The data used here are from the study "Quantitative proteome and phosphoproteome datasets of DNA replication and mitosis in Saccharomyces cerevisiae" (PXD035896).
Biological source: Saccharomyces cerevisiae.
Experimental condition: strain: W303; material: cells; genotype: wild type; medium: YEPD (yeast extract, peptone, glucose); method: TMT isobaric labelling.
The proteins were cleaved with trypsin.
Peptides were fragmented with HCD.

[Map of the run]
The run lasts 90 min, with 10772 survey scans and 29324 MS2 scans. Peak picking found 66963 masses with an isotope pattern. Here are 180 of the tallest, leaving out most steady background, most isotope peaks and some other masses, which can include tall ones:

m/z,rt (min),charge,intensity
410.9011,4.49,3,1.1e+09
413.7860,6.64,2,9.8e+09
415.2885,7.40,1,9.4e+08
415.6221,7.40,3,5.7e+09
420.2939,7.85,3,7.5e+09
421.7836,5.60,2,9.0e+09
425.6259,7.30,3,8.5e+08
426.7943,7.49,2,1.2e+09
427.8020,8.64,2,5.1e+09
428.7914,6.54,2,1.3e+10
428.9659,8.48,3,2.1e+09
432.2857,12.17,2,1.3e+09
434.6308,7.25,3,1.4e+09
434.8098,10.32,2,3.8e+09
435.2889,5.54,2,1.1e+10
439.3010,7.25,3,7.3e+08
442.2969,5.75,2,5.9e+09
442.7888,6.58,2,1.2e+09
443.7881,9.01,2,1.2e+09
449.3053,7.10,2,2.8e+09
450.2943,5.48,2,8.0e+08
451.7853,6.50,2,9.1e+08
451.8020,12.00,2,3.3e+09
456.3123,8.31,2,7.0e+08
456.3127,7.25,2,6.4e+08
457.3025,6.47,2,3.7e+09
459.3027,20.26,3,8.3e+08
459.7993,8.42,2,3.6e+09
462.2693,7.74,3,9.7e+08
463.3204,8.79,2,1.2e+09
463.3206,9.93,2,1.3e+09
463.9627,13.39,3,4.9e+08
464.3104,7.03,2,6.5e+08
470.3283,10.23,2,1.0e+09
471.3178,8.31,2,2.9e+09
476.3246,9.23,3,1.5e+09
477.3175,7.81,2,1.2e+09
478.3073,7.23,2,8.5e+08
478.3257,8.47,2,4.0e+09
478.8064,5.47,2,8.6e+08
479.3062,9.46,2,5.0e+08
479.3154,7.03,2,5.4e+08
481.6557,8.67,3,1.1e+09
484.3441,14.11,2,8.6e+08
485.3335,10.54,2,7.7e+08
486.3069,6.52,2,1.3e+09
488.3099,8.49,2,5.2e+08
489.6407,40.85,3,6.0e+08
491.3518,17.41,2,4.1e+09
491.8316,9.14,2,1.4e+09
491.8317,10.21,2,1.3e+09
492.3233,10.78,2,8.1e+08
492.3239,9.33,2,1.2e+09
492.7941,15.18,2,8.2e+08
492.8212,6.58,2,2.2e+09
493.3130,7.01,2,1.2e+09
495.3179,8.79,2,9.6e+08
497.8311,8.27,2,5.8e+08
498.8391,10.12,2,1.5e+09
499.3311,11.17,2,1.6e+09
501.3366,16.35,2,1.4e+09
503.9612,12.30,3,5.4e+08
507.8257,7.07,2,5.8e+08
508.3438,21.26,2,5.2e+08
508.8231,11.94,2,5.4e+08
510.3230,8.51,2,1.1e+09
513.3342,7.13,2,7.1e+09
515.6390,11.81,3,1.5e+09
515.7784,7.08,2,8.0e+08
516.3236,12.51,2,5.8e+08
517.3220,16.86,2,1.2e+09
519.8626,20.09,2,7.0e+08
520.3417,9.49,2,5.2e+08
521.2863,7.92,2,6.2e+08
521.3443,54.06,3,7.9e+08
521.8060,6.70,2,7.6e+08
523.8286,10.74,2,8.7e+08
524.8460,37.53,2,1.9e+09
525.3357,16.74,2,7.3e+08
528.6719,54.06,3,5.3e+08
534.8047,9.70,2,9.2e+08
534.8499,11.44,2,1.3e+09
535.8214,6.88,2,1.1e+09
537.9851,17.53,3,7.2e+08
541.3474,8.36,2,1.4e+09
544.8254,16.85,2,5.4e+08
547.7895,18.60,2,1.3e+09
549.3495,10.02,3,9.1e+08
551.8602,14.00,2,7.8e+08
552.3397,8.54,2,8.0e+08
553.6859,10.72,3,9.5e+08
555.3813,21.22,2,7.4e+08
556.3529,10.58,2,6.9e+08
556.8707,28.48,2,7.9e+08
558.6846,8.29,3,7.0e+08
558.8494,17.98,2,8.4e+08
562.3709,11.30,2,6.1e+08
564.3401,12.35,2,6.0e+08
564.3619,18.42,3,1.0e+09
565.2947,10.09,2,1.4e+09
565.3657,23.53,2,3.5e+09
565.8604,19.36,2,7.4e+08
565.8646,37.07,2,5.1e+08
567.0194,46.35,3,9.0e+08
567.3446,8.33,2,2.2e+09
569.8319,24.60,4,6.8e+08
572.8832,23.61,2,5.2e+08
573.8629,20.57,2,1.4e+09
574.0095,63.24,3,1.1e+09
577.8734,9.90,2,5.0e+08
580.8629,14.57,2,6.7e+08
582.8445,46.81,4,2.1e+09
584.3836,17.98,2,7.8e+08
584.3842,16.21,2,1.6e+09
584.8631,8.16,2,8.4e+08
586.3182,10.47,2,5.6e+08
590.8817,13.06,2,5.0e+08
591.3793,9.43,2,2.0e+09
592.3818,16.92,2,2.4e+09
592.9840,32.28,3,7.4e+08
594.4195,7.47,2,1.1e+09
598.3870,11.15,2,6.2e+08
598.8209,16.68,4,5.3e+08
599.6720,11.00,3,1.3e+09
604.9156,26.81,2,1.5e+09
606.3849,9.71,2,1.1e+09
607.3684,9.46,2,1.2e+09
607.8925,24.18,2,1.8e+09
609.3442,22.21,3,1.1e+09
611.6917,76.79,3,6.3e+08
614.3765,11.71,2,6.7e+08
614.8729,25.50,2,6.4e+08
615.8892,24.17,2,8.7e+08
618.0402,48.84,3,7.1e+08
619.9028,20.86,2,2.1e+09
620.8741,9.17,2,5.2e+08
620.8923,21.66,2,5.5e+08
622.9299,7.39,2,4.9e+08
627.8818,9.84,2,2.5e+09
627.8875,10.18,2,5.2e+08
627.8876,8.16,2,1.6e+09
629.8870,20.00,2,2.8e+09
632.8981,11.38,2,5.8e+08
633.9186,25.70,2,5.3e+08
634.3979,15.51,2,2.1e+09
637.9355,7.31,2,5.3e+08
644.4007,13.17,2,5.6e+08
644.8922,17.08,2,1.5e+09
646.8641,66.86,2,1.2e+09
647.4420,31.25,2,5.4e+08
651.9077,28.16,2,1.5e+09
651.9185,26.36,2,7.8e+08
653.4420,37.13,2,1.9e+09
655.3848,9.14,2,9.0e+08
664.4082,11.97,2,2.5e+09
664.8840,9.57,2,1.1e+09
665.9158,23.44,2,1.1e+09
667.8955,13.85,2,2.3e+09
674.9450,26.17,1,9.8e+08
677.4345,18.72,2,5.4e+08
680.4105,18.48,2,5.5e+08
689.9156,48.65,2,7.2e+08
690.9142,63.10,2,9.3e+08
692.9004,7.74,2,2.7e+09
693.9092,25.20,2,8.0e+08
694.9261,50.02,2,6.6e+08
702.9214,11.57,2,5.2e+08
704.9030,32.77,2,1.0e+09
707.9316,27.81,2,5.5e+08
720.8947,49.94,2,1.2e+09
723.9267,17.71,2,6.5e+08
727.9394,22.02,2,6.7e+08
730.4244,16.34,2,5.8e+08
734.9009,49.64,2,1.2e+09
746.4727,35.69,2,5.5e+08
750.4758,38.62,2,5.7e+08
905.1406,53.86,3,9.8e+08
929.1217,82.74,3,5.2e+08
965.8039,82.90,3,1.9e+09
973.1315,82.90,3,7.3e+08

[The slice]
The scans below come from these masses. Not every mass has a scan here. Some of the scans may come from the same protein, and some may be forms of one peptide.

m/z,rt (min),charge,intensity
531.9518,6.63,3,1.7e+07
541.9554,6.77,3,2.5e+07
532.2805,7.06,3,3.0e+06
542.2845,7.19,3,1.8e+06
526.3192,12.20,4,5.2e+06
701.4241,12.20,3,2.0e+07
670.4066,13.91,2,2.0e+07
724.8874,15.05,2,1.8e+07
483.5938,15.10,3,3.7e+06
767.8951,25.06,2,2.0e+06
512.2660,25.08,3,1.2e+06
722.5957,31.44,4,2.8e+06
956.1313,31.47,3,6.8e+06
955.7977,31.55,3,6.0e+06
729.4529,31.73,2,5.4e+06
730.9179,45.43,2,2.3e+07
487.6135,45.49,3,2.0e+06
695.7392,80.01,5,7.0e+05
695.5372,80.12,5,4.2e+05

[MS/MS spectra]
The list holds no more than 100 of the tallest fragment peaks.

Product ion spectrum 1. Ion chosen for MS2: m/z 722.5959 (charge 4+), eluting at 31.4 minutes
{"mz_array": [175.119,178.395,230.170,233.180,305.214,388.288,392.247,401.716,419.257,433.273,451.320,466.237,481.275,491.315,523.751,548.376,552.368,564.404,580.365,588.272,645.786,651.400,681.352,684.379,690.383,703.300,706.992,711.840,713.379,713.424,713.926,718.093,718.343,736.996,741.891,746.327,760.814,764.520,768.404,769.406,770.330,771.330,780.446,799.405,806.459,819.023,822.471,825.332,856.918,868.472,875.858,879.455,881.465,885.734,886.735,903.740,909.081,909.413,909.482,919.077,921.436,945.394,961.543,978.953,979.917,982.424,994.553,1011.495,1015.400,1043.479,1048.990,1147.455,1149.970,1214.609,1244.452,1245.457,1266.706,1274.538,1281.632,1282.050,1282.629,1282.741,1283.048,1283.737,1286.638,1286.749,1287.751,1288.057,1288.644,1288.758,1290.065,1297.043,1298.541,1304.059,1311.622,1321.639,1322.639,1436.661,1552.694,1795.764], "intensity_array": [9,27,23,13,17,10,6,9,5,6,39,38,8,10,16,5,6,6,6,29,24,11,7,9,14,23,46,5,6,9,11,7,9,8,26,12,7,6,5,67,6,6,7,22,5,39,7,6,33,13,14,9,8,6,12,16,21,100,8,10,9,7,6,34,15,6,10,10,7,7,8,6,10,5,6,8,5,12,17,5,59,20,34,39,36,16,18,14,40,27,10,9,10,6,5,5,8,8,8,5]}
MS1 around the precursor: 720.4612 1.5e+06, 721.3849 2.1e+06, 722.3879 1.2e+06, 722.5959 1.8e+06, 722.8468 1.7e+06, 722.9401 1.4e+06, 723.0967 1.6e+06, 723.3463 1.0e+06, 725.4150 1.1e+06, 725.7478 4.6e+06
Possible peptides: {"[TMTpro]-SVYDVLRTEDDDEDEEAEK[TMTpro] + a sodium ion in place of a proton (+21.982 Da) (site open)": 0.90}
Source protein: Eukaryotic translation initiation factor 4B (TIF3, P34167)
Assigned peaks:
  305.214 intact tag
  392.247 b_1
  401.716 y_4++
  451.320 y_1
  466.237 y_5++
  491.315 b_2
  523.751 y_6++
  580.365 y_2
  588.272 y_7++
  645.786 y_8++
  651.400 y_3
  684.379 b_9++
  703.300 y_9++
  706.992 y_15+++
  718.093 prec-H2O++++
  718.343 prec-NH3++++
  741.891 b_10++
  760.814 y_10++
  769.406 b_4
  799.405 b_11++
  825.332 y_11++
  856.918 b_12++
  868.472 b_5
  875.858 y_12++
  921.436 b_13++
  945.394 y_13-NH3++
  978.953 b_14++
  1043.479 b_15++

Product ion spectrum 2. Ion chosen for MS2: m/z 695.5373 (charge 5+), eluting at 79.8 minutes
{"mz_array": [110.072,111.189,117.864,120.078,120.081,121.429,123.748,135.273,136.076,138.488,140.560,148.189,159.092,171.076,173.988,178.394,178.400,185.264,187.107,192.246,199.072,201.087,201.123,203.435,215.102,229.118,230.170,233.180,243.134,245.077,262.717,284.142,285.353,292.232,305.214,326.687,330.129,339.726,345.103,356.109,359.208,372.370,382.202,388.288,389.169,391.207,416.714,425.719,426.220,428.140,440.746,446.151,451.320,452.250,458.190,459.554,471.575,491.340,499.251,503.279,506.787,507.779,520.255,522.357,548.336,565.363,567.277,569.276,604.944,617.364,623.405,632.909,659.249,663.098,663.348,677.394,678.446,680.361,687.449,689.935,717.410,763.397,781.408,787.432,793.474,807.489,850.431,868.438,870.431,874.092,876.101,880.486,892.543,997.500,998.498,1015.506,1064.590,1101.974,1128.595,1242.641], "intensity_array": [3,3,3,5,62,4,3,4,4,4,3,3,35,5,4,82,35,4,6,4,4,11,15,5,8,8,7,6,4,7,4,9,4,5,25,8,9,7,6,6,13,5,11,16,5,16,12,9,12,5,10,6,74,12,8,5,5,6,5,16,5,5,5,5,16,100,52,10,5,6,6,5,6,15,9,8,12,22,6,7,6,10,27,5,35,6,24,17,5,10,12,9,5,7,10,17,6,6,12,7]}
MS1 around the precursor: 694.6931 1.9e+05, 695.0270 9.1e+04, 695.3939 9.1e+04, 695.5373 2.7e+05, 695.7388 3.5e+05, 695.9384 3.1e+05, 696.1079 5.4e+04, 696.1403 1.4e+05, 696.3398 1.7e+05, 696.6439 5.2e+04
Possible peptides: {"[TMTpro]-M[Oxidation]DLTSFLNDDTFGSSWAEEDVDLNK[TMTpro]": 0.99}
Source protein: Eukaryotic translation initiation factor 4B (TIF3, P34167)
Assigned peaks:
  120.081 imm(F)
  159.092 imm(W)
  187.107 int DV-CO
  201.087 int AE
  201.123 int DL-CO
  215.102 int DV
  229.118 int DL
  245.077 int ED
  305.214 intact tag
  330.129 int AEE
  339.726 y_3++
  345.103 int NDD
  446.151 int NDDT
  451.320 y_1
  452.250 b_1
  458.190 int LNDD
  503.279 b_2-CH4SO
  548.336 y_2-NH3
  565.363 y_2
  567.277 b_2
  678.446 y_3
  680.361 b_3
  717.410 b_4-CH4SO
  763.397 b_4-H2O
  781.408 b_4
  793.474 y_4
  850.431 b_5-H2O
  868.438 b_5
  892.543 y_5
  997.500 b_6-H2O
  1015.506 b_6
  1064.590 b_7-CH4SO
  1128.595 b_7
  1242.641 b_8

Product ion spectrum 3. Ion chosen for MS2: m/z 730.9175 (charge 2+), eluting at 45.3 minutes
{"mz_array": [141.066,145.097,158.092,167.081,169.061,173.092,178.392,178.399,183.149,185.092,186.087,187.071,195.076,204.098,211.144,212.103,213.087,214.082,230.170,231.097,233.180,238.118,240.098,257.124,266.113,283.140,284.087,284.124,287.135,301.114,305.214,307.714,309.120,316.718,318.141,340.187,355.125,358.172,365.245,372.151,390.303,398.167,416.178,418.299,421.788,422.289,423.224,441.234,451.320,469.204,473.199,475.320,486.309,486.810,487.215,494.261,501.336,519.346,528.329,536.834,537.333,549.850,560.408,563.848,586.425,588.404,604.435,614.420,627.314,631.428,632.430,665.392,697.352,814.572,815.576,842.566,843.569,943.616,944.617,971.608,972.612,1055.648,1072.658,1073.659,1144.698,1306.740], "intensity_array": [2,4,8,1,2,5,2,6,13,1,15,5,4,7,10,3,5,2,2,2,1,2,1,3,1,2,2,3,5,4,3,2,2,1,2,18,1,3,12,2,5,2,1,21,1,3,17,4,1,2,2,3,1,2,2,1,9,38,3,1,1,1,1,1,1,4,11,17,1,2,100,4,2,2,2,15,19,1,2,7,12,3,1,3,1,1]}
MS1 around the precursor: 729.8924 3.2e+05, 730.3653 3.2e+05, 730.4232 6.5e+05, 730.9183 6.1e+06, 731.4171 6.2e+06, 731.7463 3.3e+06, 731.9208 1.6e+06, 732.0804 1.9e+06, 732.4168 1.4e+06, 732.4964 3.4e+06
Possible peptides: {"[TMTpro]-ITIPIETANAN": 0.99}
Source protein: Eukaryotic translation initiation factor 4B (TIF3, P34167)
Assigned peaks:
  145.097 int TA-CO
  173.092 int TA
  183.149 int IP-CO
  186.087 y_2-H2O
  187.071 y_2-NH3
  204.098 y_2
  211.144 int IP
  213.087 int ET-H2O
  231.097 int ET
  257.124 int ANA
  287.135 int TAN
  301.114 y_3-NH3
  305.214 intact tag
  318.141 y_3
  340.187 int PIE
  358.172 int TANA
  372.151 y_4-NH3
  390.303 a_1
  416.178 int ETAN
  418.299 b_1
  441.234 int PIET
  473.199 y_5-NH3
  501.336 b_2-H2O
  519.346 b_2
  604.435 a_3
  614.420 b_3-H2O
  632.430 b_3
  814.572 a_5
  842.566 b_5
  943.616 a_6
  971.608 b_6
  1072.658 b_7

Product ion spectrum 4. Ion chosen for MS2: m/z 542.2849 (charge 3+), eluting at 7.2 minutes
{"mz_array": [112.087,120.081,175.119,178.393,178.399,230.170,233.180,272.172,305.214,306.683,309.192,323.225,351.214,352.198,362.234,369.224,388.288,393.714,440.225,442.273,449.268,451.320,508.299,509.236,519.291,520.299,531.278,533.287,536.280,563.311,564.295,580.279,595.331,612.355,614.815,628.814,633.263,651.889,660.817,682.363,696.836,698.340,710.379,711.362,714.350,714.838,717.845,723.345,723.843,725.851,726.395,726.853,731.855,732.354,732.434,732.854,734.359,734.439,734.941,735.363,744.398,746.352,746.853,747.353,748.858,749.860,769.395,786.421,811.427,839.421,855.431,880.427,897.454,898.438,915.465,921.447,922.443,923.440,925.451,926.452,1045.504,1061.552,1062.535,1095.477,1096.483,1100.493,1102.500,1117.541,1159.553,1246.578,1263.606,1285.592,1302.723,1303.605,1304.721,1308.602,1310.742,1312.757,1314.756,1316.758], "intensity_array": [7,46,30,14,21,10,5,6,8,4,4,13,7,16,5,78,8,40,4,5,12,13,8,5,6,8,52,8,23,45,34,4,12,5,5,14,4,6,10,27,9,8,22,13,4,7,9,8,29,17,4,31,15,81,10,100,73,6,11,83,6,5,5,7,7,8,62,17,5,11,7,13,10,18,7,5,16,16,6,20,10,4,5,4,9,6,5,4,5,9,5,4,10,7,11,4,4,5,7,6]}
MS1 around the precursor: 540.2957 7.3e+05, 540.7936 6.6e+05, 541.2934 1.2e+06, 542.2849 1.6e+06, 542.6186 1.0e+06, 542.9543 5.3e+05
Possible peptides: {"[TMTpro]-GSNFQ[Deamidated]SSSRPPR": 0.98}
Source protein: Eukaryotic translation initiation factor 4B (TIF3, P34167)
Assigned peaks:
  112.087 imm(R-NH3)
  120.081 imm(F)
  175.119 y_1
  272.172 y_2
  305.214 intact tag
  306.683 y_5++
  351.214 y_3-H2O
  352.198 y_3-NH3
  362.234 b_1
  369.224 y_3
  393.714 y_7++
  449.268 b_2
  508.299 y_4-NH3
  536.280 prec-H2O+++
  563.311 b_3
  580.279 y_10-NH3++
  595.331 y_5-NH3
  612.355 y_5
  628.814 b_9++
  682.363 y_6-NH3
  710.379 b_4
  769.395 y_7-NH3
  786.421 y_7
  811.427 a_5
  839.421 b_5
  897.454 y_8-H2O
  898.438 y_8-NH3
  915.465 y_8
  926.452 b_6
  1045.504 y_9-NH3
  1062.535 y_9
  1159.553 y_10-NH3
  1246.578 y_11-NH3
  1263.606 y_11

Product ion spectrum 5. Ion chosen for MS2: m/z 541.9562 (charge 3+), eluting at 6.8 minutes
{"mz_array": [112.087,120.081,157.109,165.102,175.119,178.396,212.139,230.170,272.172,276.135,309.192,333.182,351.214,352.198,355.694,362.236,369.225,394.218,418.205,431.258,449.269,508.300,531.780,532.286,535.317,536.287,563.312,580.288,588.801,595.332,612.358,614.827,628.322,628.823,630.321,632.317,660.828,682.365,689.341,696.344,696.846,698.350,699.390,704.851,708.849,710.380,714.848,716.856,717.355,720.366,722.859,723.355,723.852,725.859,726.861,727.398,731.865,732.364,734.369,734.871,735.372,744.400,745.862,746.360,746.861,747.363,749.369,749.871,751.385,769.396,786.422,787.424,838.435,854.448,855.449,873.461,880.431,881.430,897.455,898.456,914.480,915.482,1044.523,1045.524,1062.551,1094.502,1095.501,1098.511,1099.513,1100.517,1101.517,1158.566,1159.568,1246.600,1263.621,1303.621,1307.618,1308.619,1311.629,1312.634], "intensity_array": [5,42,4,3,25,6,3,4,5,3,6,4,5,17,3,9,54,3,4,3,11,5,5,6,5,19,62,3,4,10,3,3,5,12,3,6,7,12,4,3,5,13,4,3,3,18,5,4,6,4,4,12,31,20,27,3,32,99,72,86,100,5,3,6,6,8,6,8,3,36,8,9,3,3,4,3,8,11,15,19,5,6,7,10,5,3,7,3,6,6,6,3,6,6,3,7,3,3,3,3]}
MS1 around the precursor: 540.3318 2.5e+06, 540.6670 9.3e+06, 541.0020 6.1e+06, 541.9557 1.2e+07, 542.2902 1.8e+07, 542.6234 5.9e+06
Relative to scan 4, this peptide measures about 0.99 Da lighter. Recurring here: scan 4's b_2, b_3, b_4, y_1, y_2, y_3, y_5 and y_7. Moved by the same mass, divided by the ion's charge: that scan's b_5 to 838.435, b_9++ to 628.322, y_8 to 914.480.
Possible peptides: {"[TMTpro]-GSNFQSSSRPPR": 0.99}
Source protein: Eukaryotic translation initiation factor 4B (TIF3, P34167)
Assigned peaks:
  112.087 imm(R-NH3)
  120.081 imm(F)
  157.109 y_1-H2O
  175.119 y_1
  272.172 y_2
  351.214 y_3-H2O
  352.198 y_3-NH3
  362.236 b_1
  369.225 y_3
  418.205 int SSSR
  431.258 b_2-H2O
  449.269 b_2
  508.300 y_4-NH3
  535.317 a_3
  563.312 b_3
  595.332 y_5-NH3
  612.358 y_5
  628.322 b_9++
  682.365 y_6-NH3
  699.390 y_6
  710.380 b_4
  716.856 b_11-NH3++
  717.355 b_11-NH3++ iso1
  769.396 y_7-NH3
  786.422 y_7
  838.435 b_5
  897.455 y_8-NH3
  914.480 y_8
  1044.523 y_9-NH3
  1158.566 y_10-NH3

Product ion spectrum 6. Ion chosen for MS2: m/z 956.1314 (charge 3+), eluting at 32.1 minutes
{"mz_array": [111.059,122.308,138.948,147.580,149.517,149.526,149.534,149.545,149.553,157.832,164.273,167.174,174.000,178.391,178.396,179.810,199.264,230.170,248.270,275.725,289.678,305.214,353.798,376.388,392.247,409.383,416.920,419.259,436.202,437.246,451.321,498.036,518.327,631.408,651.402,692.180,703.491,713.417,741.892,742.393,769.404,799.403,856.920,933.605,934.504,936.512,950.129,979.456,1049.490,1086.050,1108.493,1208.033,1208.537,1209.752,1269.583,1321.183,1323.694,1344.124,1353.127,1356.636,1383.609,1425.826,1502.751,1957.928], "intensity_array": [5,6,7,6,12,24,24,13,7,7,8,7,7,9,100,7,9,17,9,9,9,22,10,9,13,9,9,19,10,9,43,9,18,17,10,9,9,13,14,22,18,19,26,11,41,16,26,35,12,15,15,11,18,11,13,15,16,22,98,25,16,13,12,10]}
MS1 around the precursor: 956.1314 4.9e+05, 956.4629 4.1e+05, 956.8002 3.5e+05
Possible peptides: {"[TMTpro]-SVYDVLRTEDDDEDEEAEK[TMTpro] selected as M+1": 0.85}
Source protein: Eukaryotic translation initiation factor 4B (TIF3, P34167)
Assigned peaks:
  305.214 intact tag
  392.247 b_1
  451.321 y_1
  651.402 y_3
  741.892 b_10++
  742.393 b_10++ iso1
  769.404 b_4
  799.403 b_11++
  856.920 b_12++
  950.129 prec-NH3+++
  1208.033 b_18++
  1208.537 b_18++ iso1
  1383.609 y_9

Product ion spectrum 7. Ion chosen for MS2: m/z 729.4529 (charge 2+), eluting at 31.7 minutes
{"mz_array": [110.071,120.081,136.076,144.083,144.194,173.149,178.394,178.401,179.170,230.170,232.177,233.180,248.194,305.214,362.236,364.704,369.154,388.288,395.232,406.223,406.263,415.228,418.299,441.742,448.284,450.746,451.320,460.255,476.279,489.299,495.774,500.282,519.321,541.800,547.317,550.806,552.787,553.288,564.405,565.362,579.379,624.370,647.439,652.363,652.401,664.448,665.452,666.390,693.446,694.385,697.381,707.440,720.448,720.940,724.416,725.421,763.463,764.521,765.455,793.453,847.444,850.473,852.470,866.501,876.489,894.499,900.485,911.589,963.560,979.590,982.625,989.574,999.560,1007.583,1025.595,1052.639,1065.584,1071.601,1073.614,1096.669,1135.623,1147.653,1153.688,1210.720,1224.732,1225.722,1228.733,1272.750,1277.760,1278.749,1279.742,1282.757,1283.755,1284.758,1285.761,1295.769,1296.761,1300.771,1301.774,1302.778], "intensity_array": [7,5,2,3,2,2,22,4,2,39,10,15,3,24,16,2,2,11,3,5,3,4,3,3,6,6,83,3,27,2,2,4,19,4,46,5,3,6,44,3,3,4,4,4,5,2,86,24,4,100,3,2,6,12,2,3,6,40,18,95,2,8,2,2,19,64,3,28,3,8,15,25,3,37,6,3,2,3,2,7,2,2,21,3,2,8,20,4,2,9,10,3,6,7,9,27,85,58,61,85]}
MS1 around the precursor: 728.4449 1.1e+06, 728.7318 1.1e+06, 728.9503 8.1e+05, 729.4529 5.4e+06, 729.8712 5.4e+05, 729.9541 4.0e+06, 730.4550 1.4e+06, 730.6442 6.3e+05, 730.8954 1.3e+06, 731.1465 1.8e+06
Possible peptides: {"[TMTpro]-GNAFVTLK[TMTpro]": 0.99}
Source protein: Eukaryotic translation initiation factor 4B (TIF3, P34167)
Assigned peaks:
  120.081 imm(F)
  305.214 intact tag
  362.236 b_1
  448.284 a_2
  451.320 y_1
  476.279 b_2
  519.321 a_3
  547.317 b_3
  564.405 y_2
  647.439 y_3-H2O
  665.452 y_3
  666.390 a_4
  694.385 b_4
  720.448 prec-H2O++
  720.940 prec-NH3++
  764.521 y_4
  765.455 a_5
  793.453 b_5
  866.501 a_6
  876.489 b_6-H2O
  894.499 b_6
  911.589 y_5
  979.590 a_7
  982.625 y_6
  989.574 b_7-H2O
  1007.583 b_7
  1096.669 y_7

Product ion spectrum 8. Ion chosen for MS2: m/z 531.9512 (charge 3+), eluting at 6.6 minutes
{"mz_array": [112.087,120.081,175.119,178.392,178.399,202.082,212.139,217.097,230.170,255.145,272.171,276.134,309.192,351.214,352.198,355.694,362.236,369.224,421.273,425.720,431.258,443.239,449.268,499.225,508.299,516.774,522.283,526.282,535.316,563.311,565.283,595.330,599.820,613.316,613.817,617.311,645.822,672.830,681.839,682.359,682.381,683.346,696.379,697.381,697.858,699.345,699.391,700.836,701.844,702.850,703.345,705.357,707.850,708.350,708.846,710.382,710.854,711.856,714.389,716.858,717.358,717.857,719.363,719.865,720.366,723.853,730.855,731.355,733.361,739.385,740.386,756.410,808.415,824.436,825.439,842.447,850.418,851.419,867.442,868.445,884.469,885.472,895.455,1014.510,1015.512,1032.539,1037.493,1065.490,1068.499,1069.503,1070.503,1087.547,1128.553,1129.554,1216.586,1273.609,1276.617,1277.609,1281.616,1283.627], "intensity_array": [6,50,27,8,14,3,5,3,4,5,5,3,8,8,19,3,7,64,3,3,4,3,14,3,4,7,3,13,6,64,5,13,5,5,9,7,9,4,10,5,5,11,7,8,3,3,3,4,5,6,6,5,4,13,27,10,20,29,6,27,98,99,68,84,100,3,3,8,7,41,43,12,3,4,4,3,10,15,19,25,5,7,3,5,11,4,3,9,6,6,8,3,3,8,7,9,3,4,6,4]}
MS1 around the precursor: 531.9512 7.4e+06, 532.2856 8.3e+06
Possible peptides: {"[TMTpro]-GSNFQGSSRPPR": 0.99}
Source protein: Eukaryotic translation initiation factor 4B (TIF3, P34167)
Assigned peaks:
  112.087 imm(R-NH3)
  120.081 imm(F)
  175.119 y_1
  255.145 y_2-NH3
  272.171 y_2
  351.214 y_3-H2O
  352.198 y_3-NH3
  362.236 b_1
  369.224 y_3
  421.273 a_2
  431.258 b_2-H2O
  449.268 b_2
  508.299 y_4-NH3
  535.316 a_3
  563.311 b_3
  595.330 y_5-NH3
  613.316 b_9++
  682.359 y_6-NH3
  682.381 a_4
  699.391 y_6
  710.382 b_4
  739.385 y_7-NH3
  756.410 y_7
  867.442 y_8-NH3
  884.469 y_8
  895.455 b_6
  1014.510 y_9-NH3
  1128.553 y_10-NH3

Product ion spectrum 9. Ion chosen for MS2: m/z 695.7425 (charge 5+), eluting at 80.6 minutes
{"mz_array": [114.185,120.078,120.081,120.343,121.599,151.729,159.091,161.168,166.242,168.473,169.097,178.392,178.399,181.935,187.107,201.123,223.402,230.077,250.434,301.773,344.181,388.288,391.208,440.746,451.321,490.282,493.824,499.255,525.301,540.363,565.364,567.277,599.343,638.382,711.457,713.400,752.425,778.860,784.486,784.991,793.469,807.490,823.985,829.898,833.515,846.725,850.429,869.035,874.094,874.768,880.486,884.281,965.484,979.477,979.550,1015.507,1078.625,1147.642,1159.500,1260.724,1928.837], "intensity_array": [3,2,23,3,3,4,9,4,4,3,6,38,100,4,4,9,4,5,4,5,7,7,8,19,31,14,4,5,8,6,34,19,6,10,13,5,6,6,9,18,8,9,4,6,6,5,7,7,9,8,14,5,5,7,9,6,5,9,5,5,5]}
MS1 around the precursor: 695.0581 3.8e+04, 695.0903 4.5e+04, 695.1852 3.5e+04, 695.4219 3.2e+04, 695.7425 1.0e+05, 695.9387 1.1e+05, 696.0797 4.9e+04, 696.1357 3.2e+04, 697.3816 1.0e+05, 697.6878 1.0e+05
Possible peptides: {"[TMTpro]-M[Oxidation]DLTSFLNDDTFGSSWAEEDVDLNK[TMTpro] selected as M+1": 0.55}
Source protein: Eukaryotic translation initiation factor 4B (TIF3, P34167), if the peptide is right
Assigned peaks:
  120.081 imm(F)
  159.091 imm(W)
  451.321 y_1
  565.364 y_2
  567.277 b_2
  793.469 y_4
  850.429 b_5-H2O
  1015.507 b_6

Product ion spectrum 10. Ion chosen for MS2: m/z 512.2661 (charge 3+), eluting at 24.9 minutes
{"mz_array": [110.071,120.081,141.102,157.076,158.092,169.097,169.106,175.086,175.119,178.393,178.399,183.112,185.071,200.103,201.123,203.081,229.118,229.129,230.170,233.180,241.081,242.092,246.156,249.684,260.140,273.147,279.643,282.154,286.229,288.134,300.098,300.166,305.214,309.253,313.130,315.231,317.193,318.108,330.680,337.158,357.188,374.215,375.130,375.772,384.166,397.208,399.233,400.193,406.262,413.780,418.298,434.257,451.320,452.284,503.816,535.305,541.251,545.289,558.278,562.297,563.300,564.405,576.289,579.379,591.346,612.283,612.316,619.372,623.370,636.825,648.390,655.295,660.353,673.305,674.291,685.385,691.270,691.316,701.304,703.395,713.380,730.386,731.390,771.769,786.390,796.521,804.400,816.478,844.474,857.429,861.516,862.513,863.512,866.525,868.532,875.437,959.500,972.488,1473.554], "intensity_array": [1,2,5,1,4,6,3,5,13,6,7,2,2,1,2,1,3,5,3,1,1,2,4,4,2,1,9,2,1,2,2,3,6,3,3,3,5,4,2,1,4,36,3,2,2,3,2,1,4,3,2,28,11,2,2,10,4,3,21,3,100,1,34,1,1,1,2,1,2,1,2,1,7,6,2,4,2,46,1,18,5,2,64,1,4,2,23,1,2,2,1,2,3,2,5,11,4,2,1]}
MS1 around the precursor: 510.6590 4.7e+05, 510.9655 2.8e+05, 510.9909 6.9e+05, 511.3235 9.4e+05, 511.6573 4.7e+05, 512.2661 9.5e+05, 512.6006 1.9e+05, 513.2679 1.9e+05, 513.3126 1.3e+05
Possible peptides: {"[TMTpro]-EEPALDW[Oxidation]GAAR": 0.90}
Source protein: Eukaryotic translation initiation factor 4B (TIF3, P34167)
Assigned peaks:
  141.102 int PA-CO
  158.092 y_1-NH3
  169.097 int PA
  175.119 y_1
  200.103 int GAA
  201.123 int LD-CO
  229.118 int LD
  229.129 y_2-NH3
  246.156 y_2
  300.166 y_3-NH3
  305.214 intact tag
  317.193 y_3
  318.108 int DW[Oxidation]
  337.158 y_6-H2O++
  357.188 y_4-NH3
  374.215 y_4
  375.130 int DW[Oxidation]G
  397.208 int PALD
  406.262 a_1
  434.257 b_1
  535.305 a_2
  545.289 b_2-H2O
  563.300 b_2
  576.289 y_5
  660.353 b_3
  673.305 y_6-H2O
  674.291 y_6-NH3
  691.316 y_6
  703.395 a_4
  713.380 b_4-H2O
  731.390 b_4
  786.390 y_7-H2O
  804.400 y_7
  816.478 a_5
  844.474 b_5
  857.429 y_8-H2O
  875.437 y_8
  959.500 b_6
  972.488 y_9

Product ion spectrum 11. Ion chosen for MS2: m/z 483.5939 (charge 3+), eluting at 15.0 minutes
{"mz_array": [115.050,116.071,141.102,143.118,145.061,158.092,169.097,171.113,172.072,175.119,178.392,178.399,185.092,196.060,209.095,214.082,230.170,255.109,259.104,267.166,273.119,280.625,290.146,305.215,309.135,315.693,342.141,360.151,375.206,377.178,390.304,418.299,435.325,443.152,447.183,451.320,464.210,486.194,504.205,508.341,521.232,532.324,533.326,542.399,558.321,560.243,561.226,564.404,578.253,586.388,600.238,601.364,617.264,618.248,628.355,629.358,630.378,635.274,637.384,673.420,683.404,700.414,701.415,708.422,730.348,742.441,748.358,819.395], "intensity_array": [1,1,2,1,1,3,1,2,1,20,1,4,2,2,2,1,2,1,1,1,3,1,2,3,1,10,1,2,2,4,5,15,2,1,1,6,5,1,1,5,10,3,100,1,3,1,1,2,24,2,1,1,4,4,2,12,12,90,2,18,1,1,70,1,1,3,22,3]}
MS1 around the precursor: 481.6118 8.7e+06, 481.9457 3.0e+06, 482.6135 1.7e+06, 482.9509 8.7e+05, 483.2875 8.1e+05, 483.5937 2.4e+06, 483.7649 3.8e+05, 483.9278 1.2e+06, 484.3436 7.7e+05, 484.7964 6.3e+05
Possible peptides: {"[TMTpro]-LDPALGGGSSDR": 0.99}
Source protein: Eukaryotic translation initiation factor 4B (TIF3, P34167)
Assigned peaks:
  115.050 int GG
  141.102 int PA-CO
  143.118 int LG-CO
  145.061 int GS
  158.092 y_1-NH3
  169.097 int PA
  171.113 int LG
  172.072 int GGG
  175.119 y_1
  259.104 int GGGS
  273.119 y_2-NH3
  280.625 y_6-H2O++
  290.146 y_2
  305.215 intact tag
  309.135 y_7-H2O++
  360.151 y_3-NH3
  377.178 y_3
  390.304 a_1
  418.299 b_1
  447.183 y_4-NH3
  464.210 y_4
  504.205 y_5-NH3
  521.232 y_5
  533.326 b_2
  560.243 y_6-H2O
  561.226 y_6-NH3
  578.253 y_6
  617.264 y_7-H2O
  618.248 y_7-NH3
  630.378 b_3
  635.274 y_7
  673.420 a_4
  683.404 b_4-H2O
  701.415 b_4
  730.348 y_8-H2O
  748.358 y_8
  819.395 y_9

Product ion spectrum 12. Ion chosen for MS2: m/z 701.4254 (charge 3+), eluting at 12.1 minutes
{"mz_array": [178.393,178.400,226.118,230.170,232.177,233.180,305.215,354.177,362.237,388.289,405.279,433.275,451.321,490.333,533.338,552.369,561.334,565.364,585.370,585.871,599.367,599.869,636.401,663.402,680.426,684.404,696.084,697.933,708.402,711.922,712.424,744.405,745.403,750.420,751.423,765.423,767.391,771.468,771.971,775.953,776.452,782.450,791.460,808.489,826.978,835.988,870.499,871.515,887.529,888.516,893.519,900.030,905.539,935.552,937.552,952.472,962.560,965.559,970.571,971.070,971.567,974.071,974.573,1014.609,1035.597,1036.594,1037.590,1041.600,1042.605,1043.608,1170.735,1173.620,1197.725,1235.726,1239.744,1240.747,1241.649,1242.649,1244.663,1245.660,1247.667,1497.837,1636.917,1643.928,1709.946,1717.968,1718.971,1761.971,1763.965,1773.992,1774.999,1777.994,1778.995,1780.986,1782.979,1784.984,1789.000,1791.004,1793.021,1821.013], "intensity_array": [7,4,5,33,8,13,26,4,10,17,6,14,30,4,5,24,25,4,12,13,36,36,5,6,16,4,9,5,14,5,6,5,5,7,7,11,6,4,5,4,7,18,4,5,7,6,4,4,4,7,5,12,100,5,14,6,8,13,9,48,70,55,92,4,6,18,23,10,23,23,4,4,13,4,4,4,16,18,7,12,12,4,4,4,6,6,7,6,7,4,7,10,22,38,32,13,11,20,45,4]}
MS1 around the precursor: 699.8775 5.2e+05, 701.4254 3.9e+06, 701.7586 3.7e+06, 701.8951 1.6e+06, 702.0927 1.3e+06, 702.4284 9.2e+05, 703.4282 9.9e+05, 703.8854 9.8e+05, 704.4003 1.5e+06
Possible peptides: {"[TMTpro]-GAQFGK[TMTpro]PQQTK[TMTpro]": 0.99}
Source protein: Eukaryotic translation initiation factor 4B (TIF3, P34167)
Assigned peaks:
  305.215 intact tag
  354.177 int PQQ
  362.237 b_1
  405.279 a_2
  433.275 b_2
  451.321 y_1
  533.338 a_3
  552.369 y_2
  561.334 b_3
  599.367 b_6++
  599.869 b_6++ iso1
  663.402 y_3-NH3
  680.426 y_3
  697.933 y_7++
  708.402 b_4
  711.922 b_8++
  712.424 b_8++ iso1
  765.423 b_5
  771.468 y_8++
  771.971 y_8++ iso1
  775.953 b_9++
  791.460 y_4-NH3
  808.489 y_4
  887.529 y_5-H2O
  888.516 y_5-NH3
  905.539 y_5
  1197.725 b_6

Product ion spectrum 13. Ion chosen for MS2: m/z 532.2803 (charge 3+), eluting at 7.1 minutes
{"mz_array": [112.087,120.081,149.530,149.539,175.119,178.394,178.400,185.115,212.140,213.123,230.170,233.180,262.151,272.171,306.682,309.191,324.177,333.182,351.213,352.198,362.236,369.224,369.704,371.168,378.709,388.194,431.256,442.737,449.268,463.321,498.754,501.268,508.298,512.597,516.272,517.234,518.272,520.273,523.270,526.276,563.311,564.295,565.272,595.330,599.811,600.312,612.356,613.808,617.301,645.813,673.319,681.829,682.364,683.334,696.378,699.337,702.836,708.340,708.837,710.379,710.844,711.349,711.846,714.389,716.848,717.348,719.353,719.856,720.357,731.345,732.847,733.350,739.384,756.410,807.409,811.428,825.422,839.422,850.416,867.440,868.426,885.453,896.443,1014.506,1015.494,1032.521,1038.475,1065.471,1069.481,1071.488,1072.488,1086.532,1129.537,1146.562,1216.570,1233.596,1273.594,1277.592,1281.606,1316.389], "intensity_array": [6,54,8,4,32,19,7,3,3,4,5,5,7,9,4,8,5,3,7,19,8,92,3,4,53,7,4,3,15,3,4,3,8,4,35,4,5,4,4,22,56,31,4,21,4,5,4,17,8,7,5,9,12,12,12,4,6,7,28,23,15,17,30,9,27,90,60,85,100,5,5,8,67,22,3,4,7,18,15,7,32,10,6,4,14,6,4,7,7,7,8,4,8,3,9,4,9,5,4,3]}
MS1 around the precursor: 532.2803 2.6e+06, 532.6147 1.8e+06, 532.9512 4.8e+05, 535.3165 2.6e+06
Compared with scan 8, the neutral mass is about 0.99 Da heavier. Shared peaks include that scan's b_1, b_2, b_3, b_4, y_1, y_2, y_3 and y_7. Shifted by that mass, divided by the ion's charge: scan 8's b_6 to 896.443, b_9++ to 613.808, y_8 to 885.453.
Possible peptides: {"[TMTpro]-GSNFQ[Deamidated]GSSRPPR": 0.99}
Source protein: Eukaryotic translation initiation factor 4B (TIF3, P34167)
Assigned peaks:
  112.087 imm(R-NH3)
  120.081 imm(F)
  175.119 y_1
  185.115 y_3++
  272.171 y_2
  306.682 y_5++
  351.213 y_3-H2O
  352.198 y_3-NH3
  362.236 b_1
  369.224 y_3
  369.704 y_7-H2O++
  378.709 y_7++
  388.194 int GSSR
  431.256 b_2-H2O
  449.268 b_2
  508.298 y_4-NH3
  526.276 prec-H2O+++
  563.311 b_3
  565.272 y_10-NH3++
  595.330 y_5-NH3
  612.356 y_5
  613.808 b_9++
  617.301 y_11++
  682.364 y_6-NH3
  710.379 b_4
  739.384 y_7-NH3
  756.410 y_7
  811.428 a_5
  839.422 b_5
  867.440 y_8-H2O
  868.426 y_8-NH3
  885.453 y_8
  896.443 b_6
  1014.506 y_9-H2O
  1015.494 y_9-NH3
  1032.521 y_9
  1129.537 y_10-NH3
  1146.562 y_10
  1216.570 y_11-NH3
  1233.596 y_11

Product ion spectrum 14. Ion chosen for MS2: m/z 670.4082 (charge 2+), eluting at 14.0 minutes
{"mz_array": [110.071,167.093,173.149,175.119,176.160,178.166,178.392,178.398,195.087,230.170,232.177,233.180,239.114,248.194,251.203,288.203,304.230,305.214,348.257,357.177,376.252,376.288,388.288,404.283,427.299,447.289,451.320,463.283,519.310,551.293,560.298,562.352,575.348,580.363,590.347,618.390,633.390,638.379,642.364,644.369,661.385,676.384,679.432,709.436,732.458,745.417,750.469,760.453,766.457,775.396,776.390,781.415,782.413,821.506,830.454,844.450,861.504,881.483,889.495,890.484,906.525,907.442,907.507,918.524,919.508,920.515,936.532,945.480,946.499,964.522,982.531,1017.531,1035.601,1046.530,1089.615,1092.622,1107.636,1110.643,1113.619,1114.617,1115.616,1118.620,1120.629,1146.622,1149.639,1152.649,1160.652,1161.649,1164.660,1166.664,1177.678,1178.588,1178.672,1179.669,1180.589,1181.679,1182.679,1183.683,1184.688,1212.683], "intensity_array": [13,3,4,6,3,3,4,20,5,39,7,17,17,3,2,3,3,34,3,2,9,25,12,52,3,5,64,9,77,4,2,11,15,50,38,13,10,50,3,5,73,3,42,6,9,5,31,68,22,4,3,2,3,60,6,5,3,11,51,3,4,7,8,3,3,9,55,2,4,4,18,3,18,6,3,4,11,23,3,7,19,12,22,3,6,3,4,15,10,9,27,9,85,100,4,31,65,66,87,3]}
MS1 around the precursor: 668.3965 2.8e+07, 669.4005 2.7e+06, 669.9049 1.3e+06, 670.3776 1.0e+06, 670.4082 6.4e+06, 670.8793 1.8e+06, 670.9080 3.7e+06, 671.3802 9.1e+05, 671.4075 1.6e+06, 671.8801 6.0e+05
Possible peptides: {"[TMTpro]-VDAAVEK[TMTpro]": 0.99}
Source protein: Eukaryotic translation initiation factor 4B (TIF3, P34167)
Assigned peaks:
  305.214 intact tag
  357.177 int DAAV
  376.288 a_1
  404.283 b_1
  451.320 y_1
  519.310 b_2
  562.352 a_3
  580.363 y_2
  590.347 b_3
  633.390 a_4
  661.385 b_4
  679.432 y_3
  732.458 y_4-H2O
  750.469 y_4
  760.453 b_5
  821.506 y_5
  861.504 a_6
  889.495 b_6
  918.524 y_6-H2O
  919.508 y_6-NH3
  936.532 y_6

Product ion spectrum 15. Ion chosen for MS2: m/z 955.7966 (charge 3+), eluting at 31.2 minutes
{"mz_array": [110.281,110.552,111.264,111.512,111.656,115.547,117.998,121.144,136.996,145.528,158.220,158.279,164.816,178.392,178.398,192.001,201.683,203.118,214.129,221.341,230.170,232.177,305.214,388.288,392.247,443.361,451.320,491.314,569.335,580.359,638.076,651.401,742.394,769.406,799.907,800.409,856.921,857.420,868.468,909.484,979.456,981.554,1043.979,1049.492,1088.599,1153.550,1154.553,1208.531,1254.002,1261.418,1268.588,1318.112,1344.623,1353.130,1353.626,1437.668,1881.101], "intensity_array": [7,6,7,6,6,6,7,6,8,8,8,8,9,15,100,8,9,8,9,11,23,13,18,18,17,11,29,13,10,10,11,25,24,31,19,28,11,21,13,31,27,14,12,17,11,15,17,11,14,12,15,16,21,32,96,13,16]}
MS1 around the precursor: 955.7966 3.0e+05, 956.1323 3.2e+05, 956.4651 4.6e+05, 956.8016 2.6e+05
Compared with scan 1, the neutral mass is about 21.99 Da lighter. The peaks in common include scan 1's b_1, b_2, b_4, b_5, b_12++, y_1, y_2 and y_3.
Possible peptides: {"[TMTpro]-SVYDVLRTEDDDEDEEAEK[TMTpro]": 0.99}
Source protein: Eukaryotic translation initiation factor 4B (TIF3, P34167)
Assigned peaks:
  305.214 intact tag
  392.247 b_1
  451.320 y_1
  491.314 b_2
  569.335 b_7++
  580.359 y_2
  651.401 y_3
  769.406 b_4
  856.921 b_12++
  857.420 b_12++ iso1
  868.468 b_5
  909.484 y_5
  981.554 b_6
  1153.550 y_7
  1154.553 y_7 iso1
  1268.588 y_8

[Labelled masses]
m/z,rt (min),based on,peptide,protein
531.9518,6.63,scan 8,[TMTpro]-GSNFQGSSRPPR,TIF3
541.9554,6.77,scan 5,[TMTpro]-GSNFQSSSRPPR,TIF3
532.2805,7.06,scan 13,[TMTpro]-GSNFQ[Deamidated]GSSRPPR,TIF3
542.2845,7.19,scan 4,[TMTpro]-GSNFQ[Deamidated]SSSRPPR,TIF3
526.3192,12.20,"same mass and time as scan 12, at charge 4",[TMTpro]-GAQFGK[TMTpro]PQQTK[TMTpro],TIF3
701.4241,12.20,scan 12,[TMTpro]-GAQFGK[TMTpro]PQQTK[TMTpro],TIF3
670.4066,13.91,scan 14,[TMTpro]-VDAAVEK[TMTpro],TIF3
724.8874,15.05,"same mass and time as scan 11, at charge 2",[TMTpro]-LDPALGGGSSDR,TIF3
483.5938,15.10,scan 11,[TMTpro]-LDPALGGGSSDR,TIF3
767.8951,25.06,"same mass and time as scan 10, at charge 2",[TMTpro]-EEPALDW[Oxidation]GAAR,TIF3
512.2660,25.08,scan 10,[TMTpro]-EEPALDW[Oxidation]GAAR,TIF3
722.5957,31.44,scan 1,[TMTpro]-SVYDVLRTEDDDEDEEAEK[TMTpro] with a sodium ion in place of a proton (+21.982 Da) (unlocalised),TIF3
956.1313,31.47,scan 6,[TMTpro]-SVYDVLRTEDDDEDEEAEK[TMTpro] selected as M+1,TIF3
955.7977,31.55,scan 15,[TMTpro]-SVYDVLRTEDDDEDEEAEK[TMTpro],TIF3
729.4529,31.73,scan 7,[TMTpro]-GNAFVTLK[TMTpro],TIF3
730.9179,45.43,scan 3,[TMTpro]-ITIPIETANAN,TIF3
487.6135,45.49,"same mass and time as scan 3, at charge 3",[TMTpro]-ITIPIETANAN,TIF3
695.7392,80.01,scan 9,[TMTpro]-M[Oxidation]DLTSFLNDDTFGSSWAEEDVDLNK[TMTpro] selected as M+1 (uncertain),"TIF3, if the peptide is right"
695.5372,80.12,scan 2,[TMTpro]-M[Oxidation]DLTSFLNDDTFGSSWAEEDVDLNK[TMTpro],TIF3

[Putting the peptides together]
- Scans 1, 2, 3, 4, 5, 6, 7, 8, 10, 11, 12, 13, 14 and 15: 10 peptides of Eukaryotic translation initiation factor 4B (TIF3, P34167). These scans cover residues 11-46, 78-89, 148-155, 241-252, 293-304, 336-357, 380-398 and 408-414 of its 436 residues. Scan 9 may belong here too.